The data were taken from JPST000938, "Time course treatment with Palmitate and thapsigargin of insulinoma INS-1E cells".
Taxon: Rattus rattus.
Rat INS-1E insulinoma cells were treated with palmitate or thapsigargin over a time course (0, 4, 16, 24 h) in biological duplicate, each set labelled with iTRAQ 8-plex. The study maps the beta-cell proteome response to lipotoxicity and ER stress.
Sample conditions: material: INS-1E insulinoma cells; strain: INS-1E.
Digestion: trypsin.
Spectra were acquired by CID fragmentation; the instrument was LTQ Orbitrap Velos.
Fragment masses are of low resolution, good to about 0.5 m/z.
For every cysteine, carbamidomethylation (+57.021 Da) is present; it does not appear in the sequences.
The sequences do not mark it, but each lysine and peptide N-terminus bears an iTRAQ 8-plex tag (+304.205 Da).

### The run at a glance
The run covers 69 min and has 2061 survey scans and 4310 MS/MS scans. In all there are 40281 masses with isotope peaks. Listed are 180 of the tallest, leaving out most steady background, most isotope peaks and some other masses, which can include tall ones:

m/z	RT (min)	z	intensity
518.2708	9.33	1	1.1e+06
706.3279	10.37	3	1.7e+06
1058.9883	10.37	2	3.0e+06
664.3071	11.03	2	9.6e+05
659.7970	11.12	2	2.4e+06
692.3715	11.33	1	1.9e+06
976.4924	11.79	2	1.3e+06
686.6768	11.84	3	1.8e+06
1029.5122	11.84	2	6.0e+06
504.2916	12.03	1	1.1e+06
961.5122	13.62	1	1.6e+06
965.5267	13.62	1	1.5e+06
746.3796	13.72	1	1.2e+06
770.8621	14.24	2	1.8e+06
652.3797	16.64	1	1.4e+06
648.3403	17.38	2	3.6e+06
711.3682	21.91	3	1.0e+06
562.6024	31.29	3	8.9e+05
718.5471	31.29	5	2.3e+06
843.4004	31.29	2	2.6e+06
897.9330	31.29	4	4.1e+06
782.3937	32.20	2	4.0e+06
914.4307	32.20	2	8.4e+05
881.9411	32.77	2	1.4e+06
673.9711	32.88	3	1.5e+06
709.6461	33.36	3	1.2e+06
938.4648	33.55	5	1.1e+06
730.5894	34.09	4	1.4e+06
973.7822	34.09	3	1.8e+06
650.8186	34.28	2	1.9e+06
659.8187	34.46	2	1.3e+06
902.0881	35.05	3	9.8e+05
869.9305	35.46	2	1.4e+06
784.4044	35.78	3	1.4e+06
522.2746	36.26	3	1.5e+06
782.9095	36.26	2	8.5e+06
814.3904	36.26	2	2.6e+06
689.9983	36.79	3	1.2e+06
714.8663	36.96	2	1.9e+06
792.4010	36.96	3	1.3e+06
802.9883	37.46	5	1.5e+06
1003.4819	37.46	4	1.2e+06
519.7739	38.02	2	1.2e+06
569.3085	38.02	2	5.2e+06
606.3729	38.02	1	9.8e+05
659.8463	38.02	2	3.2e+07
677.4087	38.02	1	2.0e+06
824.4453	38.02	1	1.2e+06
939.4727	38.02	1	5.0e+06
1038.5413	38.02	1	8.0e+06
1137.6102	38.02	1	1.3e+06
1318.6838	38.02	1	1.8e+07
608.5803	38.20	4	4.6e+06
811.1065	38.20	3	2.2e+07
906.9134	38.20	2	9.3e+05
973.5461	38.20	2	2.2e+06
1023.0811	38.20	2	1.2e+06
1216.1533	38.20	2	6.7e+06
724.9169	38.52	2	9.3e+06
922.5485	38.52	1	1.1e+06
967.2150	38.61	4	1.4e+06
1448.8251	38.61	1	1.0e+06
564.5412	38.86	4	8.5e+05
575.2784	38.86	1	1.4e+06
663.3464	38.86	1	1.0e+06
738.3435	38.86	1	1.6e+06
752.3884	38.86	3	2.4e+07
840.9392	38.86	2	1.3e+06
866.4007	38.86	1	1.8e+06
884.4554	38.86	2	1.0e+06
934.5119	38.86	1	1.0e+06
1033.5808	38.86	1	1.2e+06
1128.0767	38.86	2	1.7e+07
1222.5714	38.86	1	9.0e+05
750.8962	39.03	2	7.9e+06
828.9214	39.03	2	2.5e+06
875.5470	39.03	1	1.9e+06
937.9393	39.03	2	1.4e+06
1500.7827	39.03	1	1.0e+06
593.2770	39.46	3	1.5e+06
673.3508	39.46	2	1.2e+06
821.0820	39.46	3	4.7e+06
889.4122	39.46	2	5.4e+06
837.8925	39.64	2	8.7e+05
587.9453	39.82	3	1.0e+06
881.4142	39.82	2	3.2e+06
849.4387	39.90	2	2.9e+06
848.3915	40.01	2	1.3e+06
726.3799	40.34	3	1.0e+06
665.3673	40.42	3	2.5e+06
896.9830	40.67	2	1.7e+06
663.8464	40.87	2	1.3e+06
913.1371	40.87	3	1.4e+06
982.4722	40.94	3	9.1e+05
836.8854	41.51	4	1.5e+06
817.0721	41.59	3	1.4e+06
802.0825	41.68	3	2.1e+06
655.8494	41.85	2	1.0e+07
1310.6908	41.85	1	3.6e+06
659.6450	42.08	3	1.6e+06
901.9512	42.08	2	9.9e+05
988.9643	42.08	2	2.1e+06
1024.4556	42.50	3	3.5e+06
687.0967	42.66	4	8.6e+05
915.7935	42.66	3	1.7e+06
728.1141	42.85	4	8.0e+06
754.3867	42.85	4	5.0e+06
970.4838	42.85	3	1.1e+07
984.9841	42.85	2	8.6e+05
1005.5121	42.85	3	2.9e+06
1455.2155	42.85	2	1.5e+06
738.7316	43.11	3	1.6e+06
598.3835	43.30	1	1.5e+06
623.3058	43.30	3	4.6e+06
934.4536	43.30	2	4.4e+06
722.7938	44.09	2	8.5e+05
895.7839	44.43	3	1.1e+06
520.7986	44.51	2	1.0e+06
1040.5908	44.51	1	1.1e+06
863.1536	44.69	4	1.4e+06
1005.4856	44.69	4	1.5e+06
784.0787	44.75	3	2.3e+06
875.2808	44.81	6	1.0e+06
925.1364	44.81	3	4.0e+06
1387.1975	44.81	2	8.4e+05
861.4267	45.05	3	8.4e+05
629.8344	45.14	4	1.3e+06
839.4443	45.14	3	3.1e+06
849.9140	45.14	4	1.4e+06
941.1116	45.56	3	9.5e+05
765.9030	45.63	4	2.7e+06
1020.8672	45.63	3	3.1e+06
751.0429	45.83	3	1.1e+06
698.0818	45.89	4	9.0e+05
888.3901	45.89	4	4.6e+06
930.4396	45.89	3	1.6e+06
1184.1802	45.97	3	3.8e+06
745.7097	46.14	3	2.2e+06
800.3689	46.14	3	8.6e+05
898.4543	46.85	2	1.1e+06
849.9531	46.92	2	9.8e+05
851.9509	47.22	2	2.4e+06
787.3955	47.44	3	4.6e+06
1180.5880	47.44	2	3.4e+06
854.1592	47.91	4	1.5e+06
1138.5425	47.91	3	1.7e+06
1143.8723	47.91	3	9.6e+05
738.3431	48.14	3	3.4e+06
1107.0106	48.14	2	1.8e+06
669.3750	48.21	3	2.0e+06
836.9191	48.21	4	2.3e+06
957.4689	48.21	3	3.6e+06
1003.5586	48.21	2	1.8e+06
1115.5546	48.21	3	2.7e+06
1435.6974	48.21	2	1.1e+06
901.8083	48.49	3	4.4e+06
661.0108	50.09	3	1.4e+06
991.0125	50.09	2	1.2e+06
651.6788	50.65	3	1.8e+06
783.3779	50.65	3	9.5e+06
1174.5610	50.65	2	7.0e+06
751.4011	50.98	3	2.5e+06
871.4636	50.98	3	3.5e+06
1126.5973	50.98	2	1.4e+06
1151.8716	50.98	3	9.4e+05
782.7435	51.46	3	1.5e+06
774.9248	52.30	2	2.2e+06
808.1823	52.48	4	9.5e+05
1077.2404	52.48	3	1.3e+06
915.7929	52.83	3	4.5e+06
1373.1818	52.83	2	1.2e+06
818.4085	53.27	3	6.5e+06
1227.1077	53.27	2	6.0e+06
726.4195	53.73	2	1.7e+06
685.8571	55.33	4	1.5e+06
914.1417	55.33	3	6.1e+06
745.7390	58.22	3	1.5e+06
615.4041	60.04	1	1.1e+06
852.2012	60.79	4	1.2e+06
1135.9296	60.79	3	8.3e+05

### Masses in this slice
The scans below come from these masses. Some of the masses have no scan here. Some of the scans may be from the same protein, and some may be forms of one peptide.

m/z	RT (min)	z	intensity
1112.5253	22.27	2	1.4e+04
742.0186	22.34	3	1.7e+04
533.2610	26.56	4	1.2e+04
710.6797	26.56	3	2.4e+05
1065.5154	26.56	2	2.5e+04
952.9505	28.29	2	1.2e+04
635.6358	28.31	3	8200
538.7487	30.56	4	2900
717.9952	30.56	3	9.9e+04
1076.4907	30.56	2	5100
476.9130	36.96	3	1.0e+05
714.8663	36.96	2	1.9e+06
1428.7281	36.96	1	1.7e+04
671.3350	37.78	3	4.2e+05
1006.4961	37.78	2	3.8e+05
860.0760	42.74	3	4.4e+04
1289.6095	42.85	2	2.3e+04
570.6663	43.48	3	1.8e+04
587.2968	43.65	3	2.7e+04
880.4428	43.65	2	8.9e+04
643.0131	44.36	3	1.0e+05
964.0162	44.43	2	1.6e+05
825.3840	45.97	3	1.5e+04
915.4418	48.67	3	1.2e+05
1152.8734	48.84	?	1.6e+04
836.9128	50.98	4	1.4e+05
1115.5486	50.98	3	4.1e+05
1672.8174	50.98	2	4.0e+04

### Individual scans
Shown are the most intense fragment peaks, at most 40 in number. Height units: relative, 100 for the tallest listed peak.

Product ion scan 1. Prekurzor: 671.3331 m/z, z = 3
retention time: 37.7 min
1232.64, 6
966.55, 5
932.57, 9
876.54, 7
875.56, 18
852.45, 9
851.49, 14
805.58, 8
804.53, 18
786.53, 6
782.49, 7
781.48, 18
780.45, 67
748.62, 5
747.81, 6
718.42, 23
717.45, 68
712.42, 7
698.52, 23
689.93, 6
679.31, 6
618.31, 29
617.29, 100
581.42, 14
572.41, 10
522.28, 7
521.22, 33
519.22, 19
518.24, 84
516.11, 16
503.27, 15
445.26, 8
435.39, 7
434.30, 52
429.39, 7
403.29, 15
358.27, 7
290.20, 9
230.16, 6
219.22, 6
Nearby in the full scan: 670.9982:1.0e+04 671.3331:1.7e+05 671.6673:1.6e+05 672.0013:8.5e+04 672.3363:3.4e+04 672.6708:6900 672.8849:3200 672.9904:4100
Likeliest peptide: ESPVSAGNDAYVDLDR (very high)
Peaks accounted for: 617.29 (y5), 518.24 (y4), 717.45 (b4), 780.45 (y6), 434.30 (b1), 521.22 (b2), 718.42 (b4 iso1), 698.52 (b11++), 519.22 (y4 iso1), 781.48 (y6 iso1), 875.56 (b6), 804.53 (b5), 403.29 (y3), 503.27 (b2-H2O), 581.42 (b9++), 851.49 (y7), 572.41 (b9-H2O++), 852.45 (y7 iso1), 932.57 (b7), 290.20 (y2), 522.28 (b2 iso1), 435.39 (b1 iso1), 876.54 (b6 iso1), 747.81 (b12++), 1232.64 (b10), 786.53 (b5-H2O), 966.55 (y8)

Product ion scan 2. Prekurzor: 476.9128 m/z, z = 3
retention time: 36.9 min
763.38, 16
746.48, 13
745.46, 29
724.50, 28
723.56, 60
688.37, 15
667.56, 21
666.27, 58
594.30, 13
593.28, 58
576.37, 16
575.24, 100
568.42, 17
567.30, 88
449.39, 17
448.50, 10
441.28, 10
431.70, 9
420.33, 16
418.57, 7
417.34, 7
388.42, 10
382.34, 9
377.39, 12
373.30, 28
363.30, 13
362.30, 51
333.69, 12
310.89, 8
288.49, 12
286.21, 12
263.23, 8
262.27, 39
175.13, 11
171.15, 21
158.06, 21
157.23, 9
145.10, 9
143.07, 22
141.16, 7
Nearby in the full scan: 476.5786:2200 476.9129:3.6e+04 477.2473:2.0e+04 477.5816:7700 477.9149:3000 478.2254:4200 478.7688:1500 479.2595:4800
Likeliest peptide: DFVGLDTDSR (very high)
Peaks accounted for: 567.30 (b2), 723.56 (b4), 666.27 (b3), 593.28 (y5), 362.30 (b4++), 262.27 (y2), 724.50 (b4 iso1), 158.06 (y1-NH3), 568.42 (b2 iso1), 420.33 (b1), 763.38 (y7), 594.30 (y5 iso1), 377.39 (y3), 175.13 (y1), 431.70 (y8++), 382.34 (y7++)

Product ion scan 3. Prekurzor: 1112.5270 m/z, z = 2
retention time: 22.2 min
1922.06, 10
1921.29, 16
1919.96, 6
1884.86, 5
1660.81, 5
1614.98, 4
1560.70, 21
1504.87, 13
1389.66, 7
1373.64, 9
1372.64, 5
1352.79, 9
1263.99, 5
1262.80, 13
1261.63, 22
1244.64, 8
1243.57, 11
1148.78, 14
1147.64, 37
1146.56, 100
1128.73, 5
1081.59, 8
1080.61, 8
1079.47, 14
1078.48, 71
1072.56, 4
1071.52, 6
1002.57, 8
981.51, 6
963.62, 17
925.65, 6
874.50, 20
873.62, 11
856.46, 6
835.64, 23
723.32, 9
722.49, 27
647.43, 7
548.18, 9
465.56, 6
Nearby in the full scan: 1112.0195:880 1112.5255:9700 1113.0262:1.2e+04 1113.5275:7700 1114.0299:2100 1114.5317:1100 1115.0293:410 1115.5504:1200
Likeliest peptide: CQEIQN[Deamidated]GSEPEVSASQR (very high)
Peaks accounted for: 1146.56 (y11), 1078.48 (b6), 1147.64 (y11 iso1), 722.49 (b3), 835.64 (b4), 1261.63 (y12), 1560.70 (b11-NH3), 963.62 (b5), 1079.47 (b6 iso1), 1262.80 (y12 iso1), 1243.57 (y12-H2O), 873.62 (y8), 723.32 (b3 iso1), 548.18 (y5), 1002.57 (y9), 1389.66 (y13), 647.43 (y6), 1071.52 (y10-H2O), 856.46 (y8-NH3), 465.56 (b1), 1128.73 (y11-H2O), 1372.64 (y13-NH3), 1614.98 (y15-NH3)

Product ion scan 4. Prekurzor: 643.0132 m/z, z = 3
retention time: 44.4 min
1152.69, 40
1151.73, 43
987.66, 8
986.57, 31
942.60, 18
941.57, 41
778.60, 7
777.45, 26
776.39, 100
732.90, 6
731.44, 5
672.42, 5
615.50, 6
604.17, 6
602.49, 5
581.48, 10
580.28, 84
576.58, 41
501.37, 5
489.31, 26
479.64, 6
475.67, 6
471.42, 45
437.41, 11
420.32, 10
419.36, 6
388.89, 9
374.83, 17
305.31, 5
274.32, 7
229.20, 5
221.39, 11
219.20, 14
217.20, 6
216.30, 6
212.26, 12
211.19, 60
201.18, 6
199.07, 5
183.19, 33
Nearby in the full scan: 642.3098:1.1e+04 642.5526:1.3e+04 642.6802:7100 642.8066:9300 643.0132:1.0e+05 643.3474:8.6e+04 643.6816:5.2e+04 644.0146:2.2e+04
Likeliest peptide: DCPVPLPGDGDLLVR (very high)
Peaks accounted for: 776.39 (b4), 580.28 (b2), 471.42 (y9++), 1151.73 (y11), 941.57 (y9), 576.58 (y11++), 986.57 (b6), 777.45 (b4 iso1), 942.60 (y9 iso1), 437.41 (b5++), 420.32 (b1), 388.89 (b4++), 987.66 (b6 iso1), 274.32 (y2), 615.50 (y5), 672.42 (y6)

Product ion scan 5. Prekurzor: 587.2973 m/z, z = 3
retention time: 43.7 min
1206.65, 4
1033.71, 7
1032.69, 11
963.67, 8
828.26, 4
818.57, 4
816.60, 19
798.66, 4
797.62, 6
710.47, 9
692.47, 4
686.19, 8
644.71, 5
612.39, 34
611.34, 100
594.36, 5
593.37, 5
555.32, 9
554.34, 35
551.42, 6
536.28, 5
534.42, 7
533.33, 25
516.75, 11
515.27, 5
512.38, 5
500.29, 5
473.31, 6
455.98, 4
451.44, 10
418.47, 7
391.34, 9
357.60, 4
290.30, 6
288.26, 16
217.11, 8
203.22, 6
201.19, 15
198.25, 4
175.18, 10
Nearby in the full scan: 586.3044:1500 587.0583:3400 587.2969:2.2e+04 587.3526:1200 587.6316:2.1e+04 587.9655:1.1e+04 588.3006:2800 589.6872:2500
Likeliest peptide: LDPADFSVGYTDR (very high)
Peaks accounted for: 611.34 (y5), 554.34 (y4), 612.39 (y5 iso1), 533.33 (b2), 816.60 (b5), 1032.69 (b7-H2O), 175.18 (y1), 555.32 (y4 iso1), 710.47 (y6), 391.34 (y3), 963.67 (b6), 1033.71 (b7-H2O iso1), 418.47 (b1), 534.42 (b2 iso1), 797.62 (y7), 290.30 (y2), 594.36 (y5-NH3), 593.37 (y5-H2O), 536.28 (y4-H2O), 692.47 (y6-H2O), 1206.65 (b9)

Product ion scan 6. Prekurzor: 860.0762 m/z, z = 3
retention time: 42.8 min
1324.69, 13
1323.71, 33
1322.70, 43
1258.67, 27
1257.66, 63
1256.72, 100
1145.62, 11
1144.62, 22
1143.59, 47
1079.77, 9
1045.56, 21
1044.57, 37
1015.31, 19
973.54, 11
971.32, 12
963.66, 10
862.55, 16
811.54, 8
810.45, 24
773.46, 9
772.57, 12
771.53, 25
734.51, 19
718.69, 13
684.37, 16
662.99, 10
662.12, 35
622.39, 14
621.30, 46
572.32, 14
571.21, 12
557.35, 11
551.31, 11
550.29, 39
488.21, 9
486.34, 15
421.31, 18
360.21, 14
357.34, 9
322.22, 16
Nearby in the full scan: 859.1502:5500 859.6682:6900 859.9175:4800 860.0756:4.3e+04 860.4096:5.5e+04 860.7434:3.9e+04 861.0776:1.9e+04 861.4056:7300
Likeliest peptide: DCTEYAVLPM[Oxidation]DGATLAEVM[Oxidation]R (very high)
Peaks accounted for: 1256.72 (b8), 1257.66 (b8 iso1), 1143.59 (b7), 621.30 (y5), 1322.70 (y12), 550.29 (y4), 1044.57 (b6), 662.12 (y12++), 1323.71 (y12 iso1), 810.45 (b4), 1144.62 (b7 iso1), 1045.56 (b6 iso1), 1015.31 (b16++), 734.51 (y6), 421.31 (y3), 322.22 (y2), 572.32 (b7++), 622.39 (y5 iso1), 718.69 (y13++), 973.54 (b5), 551.31 (y4 iso1), 963.66 (y9), 1079.77 (b17++), 811.54 (b4 iso1)

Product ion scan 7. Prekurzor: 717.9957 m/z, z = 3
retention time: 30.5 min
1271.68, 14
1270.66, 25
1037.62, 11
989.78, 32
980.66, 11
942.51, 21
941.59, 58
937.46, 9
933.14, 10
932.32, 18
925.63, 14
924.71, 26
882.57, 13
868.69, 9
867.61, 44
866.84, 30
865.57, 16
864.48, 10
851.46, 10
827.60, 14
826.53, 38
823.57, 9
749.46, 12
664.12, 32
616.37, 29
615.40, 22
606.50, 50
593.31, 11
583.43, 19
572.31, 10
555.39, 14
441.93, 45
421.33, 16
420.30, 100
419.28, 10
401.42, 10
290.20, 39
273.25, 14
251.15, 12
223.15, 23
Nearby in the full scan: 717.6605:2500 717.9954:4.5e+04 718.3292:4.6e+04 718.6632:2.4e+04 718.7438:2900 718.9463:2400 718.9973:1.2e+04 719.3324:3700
Likeliest peptide: DYQDDTLDSYGREDR (very high)
Peaks accounted for: 420.30 (b1), 941.59 (b5), 606.50 (y10++), 441.93 (y7++), 867.61 (b12++), 290.20 (y2), 826.53 (b4), 989.78 (b14++), 664.12 (y11++), 866.84 (y14++), 1270.66 (b8), 615.40 (y5-NH3), 942.51 (b5 iso1), 583.43 (b2), 932.32 (b13++), 421.33 (b1 iso1), 1271.68 (b8 iso1), 827.60 (b4 iso1), 273.25 (y2-NH3), 555.39 (a2), 882.57 (y7), 980.66 (b14-H2O++), 419.28 (y3), 864.48 (y7-H2O)

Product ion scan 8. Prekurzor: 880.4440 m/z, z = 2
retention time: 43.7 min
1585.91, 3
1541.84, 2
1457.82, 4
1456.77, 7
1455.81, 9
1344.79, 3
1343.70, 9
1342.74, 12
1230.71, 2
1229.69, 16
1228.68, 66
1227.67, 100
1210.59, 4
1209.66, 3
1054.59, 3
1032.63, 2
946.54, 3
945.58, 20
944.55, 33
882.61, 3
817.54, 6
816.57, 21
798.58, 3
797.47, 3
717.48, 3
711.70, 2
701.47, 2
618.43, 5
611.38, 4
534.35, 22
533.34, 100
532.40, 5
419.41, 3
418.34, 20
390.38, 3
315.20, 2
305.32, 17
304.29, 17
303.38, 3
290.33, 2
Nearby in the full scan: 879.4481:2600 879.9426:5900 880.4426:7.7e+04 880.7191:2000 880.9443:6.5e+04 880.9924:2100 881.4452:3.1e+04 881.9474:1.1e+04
Same neutral mass as scan 5, in a different charge state and at about the same time. The peaks in common include that scan's b1, b2, b5, y2, y5 and y7.
Likeliest peptide: LDPADFSVGYTDR (very high)
Peaks accounted for: 1227.67 (y11), 533.34 (b2), 1228.68 (y11 iso1), 944.55 (y8), 534.35 (b2 iso1), 816.57 (b5), 418.34 (b1), 1342.74 (y12), 1343.70 (y12 iso1), 817.54 (b5 iso1), 611.38 (y5), 1210.59 (y11-NH3), 419.41 (b1 iso1), 798.58 (b5-H2O), 797.47 (y7), 1585.91 (b12), 1209.66 (y11-H2O), 390.38 (a1), 1032.63 (b7-H2O), 701.47 (b4), 290.33 (y2)

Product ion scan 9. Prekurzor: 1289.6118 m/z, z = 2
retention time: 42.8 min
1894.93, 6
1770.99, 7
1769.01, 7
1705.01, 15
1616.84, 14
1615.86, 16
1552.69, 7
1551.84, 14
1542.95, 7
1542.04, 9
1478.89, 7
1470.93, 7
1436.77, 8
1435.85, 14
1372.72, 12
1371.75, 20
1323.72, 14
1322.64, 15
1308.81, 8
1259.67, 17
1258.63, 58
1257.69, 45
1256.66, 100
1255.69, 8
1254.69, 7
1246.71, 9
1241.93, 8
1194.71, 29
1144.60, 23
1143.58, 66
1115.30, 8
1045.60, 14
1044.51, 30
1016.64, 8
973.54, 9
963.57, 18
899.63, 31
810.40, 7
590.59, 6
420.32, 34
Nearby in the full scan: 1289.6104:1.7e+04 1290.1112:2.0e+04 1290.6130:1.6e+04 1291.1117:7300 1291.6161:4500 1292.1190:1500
The same neutral mass as scan 6, at another charge and at about the same time. The peaks in common include scan 6's b4, b5, b6, b7, b8, y9 and y12.
Likeliest peptide: DCTEYAVLPM[Oxidation]DGATLAEVM[Oxidation]R (high)
Peaks accounted for: 1256.66 (b8), 1143.58 (b7), 1257.69 (b8 iso1), 420.32 (b1), 1044.51 (b6), 1144.60 (b7 iso1), 963.57 (y9), 1615.86 (b11), 1322.64 (y12), 1616.84 (b11 iso1), 1045.60 (b6 iso1), 1323.72 (y12 iso1), 1435.85 (y13), 973.54 (b5), 1436.77 (y13 iso1), 1016.64 (a6), 810.40 (b4), 1769.01 (y16)

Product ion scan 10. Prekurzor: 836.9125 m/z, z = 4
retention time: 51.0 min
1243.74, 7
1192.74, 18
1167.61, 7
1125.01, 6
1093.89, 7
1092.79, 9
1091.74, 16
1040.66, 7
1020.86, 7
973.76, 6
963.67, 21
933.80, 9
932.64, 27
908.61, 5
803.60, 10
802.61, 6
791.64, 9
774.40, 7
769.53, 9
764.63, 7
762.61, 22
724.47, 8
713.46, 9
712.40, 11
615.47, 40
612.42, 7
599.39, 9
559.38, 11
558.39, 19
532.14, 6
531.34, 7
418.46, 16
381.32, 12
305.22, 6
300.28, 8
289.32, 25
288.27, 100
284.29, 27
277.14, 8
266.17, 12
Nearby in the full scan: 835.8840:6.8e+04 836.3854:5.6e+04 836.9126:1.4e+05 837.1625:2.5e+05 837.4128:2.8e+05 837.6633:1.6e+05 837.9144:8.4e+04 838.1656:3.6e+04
Likeliest peptide: IIM[Oxidation]IGDGATDM[Oxidation]EACPPADAFIGFGGNVIR (high)
Peaks accounted for: 288.27 (y2), 615.47 (y6), 932.64 (y9), 762.61 (y7), 963.67 (b6), 558.39 (y5), 1192.74 (b9), 418.46 (b1), 1091.74 (b8), 791.64 (b4), 1092.79 (b8 iso1), 933.80 (y9 iso1), 1040.66 (b17++), 531.34 (b2), 1020.86 (b7), 802.61 (y8-NH3)

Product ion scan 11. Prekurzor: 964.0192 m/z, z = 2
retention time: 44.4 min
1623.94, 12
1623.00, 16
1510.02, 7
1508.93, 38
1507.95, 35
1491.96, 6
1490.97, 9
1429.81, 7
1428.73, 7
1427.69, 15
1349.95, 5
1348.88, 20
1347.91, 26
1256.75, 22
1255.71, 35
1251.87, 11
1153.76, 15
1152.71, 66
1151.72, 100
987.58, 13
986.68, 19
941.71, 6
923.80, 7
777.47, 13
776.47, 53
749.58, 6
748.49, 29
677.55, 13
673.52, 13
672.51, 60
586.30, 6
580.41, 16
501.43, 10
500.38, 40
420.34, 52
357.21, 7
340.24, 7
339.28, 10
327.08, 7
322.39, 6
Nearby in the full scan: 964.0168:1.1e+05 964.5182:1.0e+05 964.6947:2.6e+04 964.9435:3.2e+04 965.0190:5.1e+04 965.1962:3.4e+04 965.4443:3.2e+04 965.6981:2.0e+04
The same neutral mass as scan 4, in a different charge state and at about the same time. The peaks in common include scan 4's b1, b2, b4, b6, y6, y9 and y11.
Likeliest peptide: DCPVPLPGDGDLLVR (very high)
Peaks accounted for: 1151.72 (y11), 1152.71 (y11 iso1), 672.51 (y6), 776.47 (b4), 420.34 (b1), 500.38 (y4), 1508.93 (y14 iso1), 1255.71 (b9), 1507.95 (y14), 748.49 (a4), 1347.91 (y13), 1256.75 (b9 iso1), 1348.88 (y13 iso1), 986.68 (b6), 580.41 (b2), 1427.69 (b11), 987.58 (b6 iso1), 777.47 (b4 iso1), 673.52 (y6 iso1), 677.55 (b3), 501.43 (y4 iso1), 1428.73 (b11 iso1), 941.71 (y9)

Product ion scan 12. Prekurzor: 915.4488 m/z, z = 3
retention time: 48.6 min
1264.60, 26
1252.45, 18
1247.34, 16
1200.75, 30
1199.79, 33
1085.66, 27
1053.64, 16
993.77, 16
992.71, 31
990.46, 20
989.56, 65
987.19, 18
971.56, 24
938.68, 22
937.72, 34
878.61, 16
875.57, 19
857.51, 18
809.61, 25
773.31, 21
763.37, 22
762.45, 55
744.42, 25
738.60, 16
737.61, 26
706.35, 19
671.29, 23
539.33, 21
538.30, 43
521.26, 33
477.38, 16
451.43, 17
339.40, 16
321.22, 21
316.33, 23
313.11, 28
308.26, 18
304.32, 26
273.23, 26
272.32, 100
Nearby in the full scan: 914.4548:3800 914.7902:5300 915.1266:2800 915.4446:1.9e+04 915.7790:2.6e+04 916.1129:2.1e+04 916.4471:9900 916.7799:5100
Likeliest peptide: TAFLAEDFNAEEINLDCTNPR (high)
Peaks accounted for: 272.32 (y2), 989.56 (y8), 762.45 (y6), 937.72 (b6), 1199.79 (b8), 1200.75 (b8 iso1), 1085.66 (y9-NH3), 737.61 (b4), 744.42 (y6-H2O), 971.56 (y8-H2O), 938.68 (b6 iso1), 763.37 (y6 iso1), 773.31 (y13++), 990.46 (y8 iso1), 875.57 (y7), 857.51 (y7-H2O), 477.38 (b2), 878.61 (b13++), 738.60 (b4 iso1)

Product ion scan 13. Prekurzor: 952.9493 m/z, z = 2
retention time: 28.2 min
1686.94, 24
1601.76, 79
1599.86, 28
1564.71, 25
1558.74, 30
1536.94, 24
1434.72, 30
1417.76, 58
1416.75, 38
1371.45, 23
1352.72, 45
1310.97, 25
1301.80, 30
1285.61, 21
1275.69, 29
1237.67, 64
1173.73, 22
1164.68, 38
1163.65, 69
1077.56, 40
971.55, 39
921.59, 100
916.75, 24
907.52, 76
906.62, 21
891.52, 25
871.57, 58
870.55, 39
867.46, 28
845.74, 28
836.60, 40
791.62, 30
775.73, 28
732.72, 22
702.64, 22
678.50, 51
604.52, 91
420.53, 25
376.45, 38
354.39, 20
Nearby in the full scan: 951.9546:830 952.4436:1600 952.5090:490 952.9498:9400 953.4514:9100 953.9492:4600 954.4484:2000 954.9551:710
Likeliest peptide: ALDQSDNDM[Oxidation]SAVYR (very high)
Peaks accounted for: 604.52 (b3), 1163.65 (b8), 971.55 (y8), 1164.68 (b8 iso1), 1416.75 (y12), 376.45 (b1), 1301.80 (y11), 791.62 (a5), 420.53 (y7-H2O++), 916.75 (b6-H2O), 1173.73 (y10), 732.72 (b4), 906.62 (a6)

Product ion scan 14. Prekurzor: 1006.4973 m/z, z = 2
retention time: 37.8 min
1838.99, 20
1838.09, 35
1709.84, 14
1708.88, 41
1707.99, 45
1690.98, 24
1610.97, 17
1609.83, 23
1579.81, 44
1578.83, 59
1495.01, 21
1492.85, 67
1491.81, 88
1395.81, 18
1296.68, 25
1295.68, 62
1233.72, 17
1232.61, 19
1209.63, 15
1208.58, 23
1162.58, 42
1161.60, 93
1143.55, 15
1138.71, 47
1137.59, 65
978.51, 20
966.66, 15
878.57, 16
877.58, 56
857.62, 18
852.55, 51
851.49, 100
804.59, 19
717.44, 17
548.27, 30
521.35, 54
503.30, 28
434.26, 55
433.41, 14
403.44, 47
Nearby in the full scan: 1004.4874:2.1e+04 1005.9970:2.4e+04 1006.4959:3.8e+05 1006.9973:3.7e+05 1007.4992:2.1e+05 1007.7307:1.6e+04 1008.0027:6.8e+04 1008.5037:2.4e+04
Same neutral mass as scan 1, at another charge and at about the same time. Recurring here: scan 1's b1, b2, b4, b5, b10, y3, y7 and y8.
Likeliest peptide: ESPVSAGNDAYVDLDR (very high)
Peaks accounted for: 851.49 (y7), 1161.60 (b9), 1491.81 (y14), 1492.85 (y14 iso1), 1137.59 (y10), 1295.68 (y12), 1578.83 (y15), 434.26 (b1), 521.35 (b2), 852.55 (y7 iso1), 403.44 (y3), 1138.71 (y10 iso1), 1579.81 (y15 iso1), 1162.58 (b9 iso1), 1838.09 (b15), 503.30 (b2-H2O), 1296.68 (y12 iso1), 1208.58 (y11), 1609.83 (b13), 1838.99 (b15 iso1), 1232.61 (b10), 804.59 (b5), 857.62 (b6-H2O), 1395.81 (b11), 1610.97 (b13 iso1), 717.44 (b4), 1233.72 (b10 iso1), 1209.63 (y11 iso1), 966.66 (y8), 1143.55 (b9-H2O)

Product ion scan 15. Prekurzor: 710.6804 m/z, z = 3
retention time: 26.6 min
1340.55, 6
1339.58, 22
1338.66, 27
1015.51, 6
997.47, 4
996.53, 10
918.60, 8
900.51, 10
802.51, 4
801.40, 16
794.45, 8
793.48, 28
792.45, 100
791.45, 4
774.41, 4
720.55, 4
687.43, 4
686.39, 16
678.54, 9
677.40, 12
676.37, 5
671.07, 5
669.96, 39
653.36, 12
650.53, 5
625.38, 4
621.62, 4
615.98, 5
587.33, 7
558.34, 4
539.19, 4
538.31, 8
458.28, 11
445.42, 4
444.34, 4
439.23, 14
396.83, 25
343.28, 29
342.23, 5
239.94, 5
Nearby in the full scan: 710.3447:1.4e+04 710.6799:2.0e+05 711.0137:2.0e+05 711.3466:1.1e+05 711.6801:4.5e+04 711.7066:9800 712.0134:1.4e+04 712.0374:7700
Likeliest peptide: RTDDPPEDVDVEDAPR (very high)
Peaks accounted for: 792.45 (b4), 669.96 (y12++), 343.28 (y3), 793.48 (b4 iso1), 1338.66 (y12), 396.83 (b4++), 1339.58 (y12 iso1), 686.39 (y6), 801.40 (y7), 677.40 (b3), 458.28 (y4), 900.51 (y8), 587.33 (y5), 1015.51 (y9), 615.98 (b8++), 621.62 (y11++), 558.34 (b7++), 774.41 (b4-H2O), 802.51 (y7 iso1), 687.43 (y6 iso1)

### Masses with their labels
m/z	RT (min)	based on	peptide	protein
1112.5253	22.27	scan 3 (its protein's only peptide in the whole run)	CQEIQN[Deamidated]GSEPEVSASQR	Sugt1 (rests on one peptide)
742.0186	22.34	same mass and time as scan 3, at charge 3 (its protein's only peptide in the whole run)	CQEIQN[Deamidated]GSEPEVSASQR	Sugt1 (rests on one peptide)
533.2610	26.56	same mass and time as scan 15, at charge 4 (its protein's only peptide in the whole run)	RTDDPPEDVDVEDAPR	Nsd2 (rests on one peptide)
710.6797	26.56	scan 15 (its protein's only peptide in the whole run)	RTDDPPEDVDVEDAPR	Nsd2 (rests on one peptide)
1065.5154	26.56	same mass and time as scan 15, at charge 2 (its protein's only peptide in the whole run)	RTDDPPEDVDVEDAPR	Nsd2 (rests on one peptide)
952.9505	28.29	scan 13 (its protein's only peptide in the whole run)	ALDQSDNDM[Oxidation]SAVYR	Glyr1 (rests on one peptide)
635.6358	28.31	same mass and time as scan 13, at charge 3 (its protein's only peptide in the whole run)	ALDQSDNDM[Oxidation]SAVYR	Glyr1 (rests on one peptide)
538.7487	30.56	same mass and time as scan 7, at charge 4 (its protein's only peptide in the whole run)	DYQDDTLDSYGREDR	Ylpm1 (rests on one peptide)
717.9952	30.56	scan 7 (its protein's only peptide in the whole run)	DYQDDTLDSYGREDR	Ylpm1 (rests on one peptide)
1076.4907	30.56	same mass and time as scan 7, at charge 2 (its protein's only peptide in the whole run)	DYQDDTLDSYGREDR	Ylpm1 (rests on one peptide)
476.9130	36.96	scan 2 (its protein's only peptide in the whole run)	DFVGLDTDSR	Trappc9 (rests on one peptide)
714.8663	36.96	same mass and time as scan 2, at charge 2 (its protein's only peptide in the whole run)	DFVGLDTDSR	Trappc9 (rests on one peptide)
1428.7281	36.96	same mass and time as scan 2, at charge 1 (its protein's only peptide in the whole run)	DFVGLDTDSR	Trappc9 (rests on one peptide)
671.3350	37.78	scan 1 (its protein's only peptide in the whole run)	ESPVSAGNDAYVDLDR	Hook3 (rests on one peptide)
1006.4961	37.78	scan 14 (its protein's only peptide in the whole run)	ESPVSAGNDAYVDLDR	Hook3 (rests on one peptide)
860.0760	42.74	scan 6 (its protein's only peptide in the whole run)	DCTEYAVLPM[Oxidation]DGATLAEVM[Oxidation]R	Cluh (rests on one peptide)
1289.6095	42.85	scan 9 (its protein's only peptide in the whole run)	DCTEYAVLPM[Oxidation]DGATLAEVM[Oxidation]R	Cluh (rests on one peptide)
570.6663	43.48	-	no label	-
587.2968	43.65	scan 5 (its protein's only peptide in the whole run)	LDPADFSVGYTDR	Leng9 (rests on one peptide)
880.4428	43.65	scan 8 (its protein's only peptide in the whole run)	LDPADFSVGYTDR	Leng9 (rests on one peptide)
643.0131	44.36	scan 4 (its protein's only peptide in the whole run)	DCPVPLPGDGDLLVR	Ptgr3 (rests on one peptide)
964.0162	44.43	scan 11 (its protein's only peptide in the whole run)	DCPVPLPGDGDLLVR	Ptgr3 (rests on one peptide)
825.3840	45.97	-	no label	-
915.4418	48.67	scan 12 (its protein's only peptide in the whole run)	TAFLAEDFNAEEINLDCTNPR	Rabl3 (rests on one peptide)
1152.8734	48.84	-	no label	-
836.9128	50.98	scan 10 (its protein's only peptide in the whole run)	IIM[Oxidation]IGDGATDM[Oxidation]EACPPADAFIGFGGNVIR	Psph (rests on one peptide)
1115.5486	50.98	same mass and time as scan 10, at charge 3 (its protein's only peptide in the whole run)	IIM[Oxidation]IGDGATDM[Oxidation]EACPPADAFIGFGGNVIR	Psph (rests on one peptide)
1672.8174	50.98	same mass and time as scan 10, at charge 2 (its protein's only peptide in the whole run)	IIM[Oxidation]IGDGATDM[Oxidation]EACPPADAFIGFGGNVIR	Psph (rests on one peptide)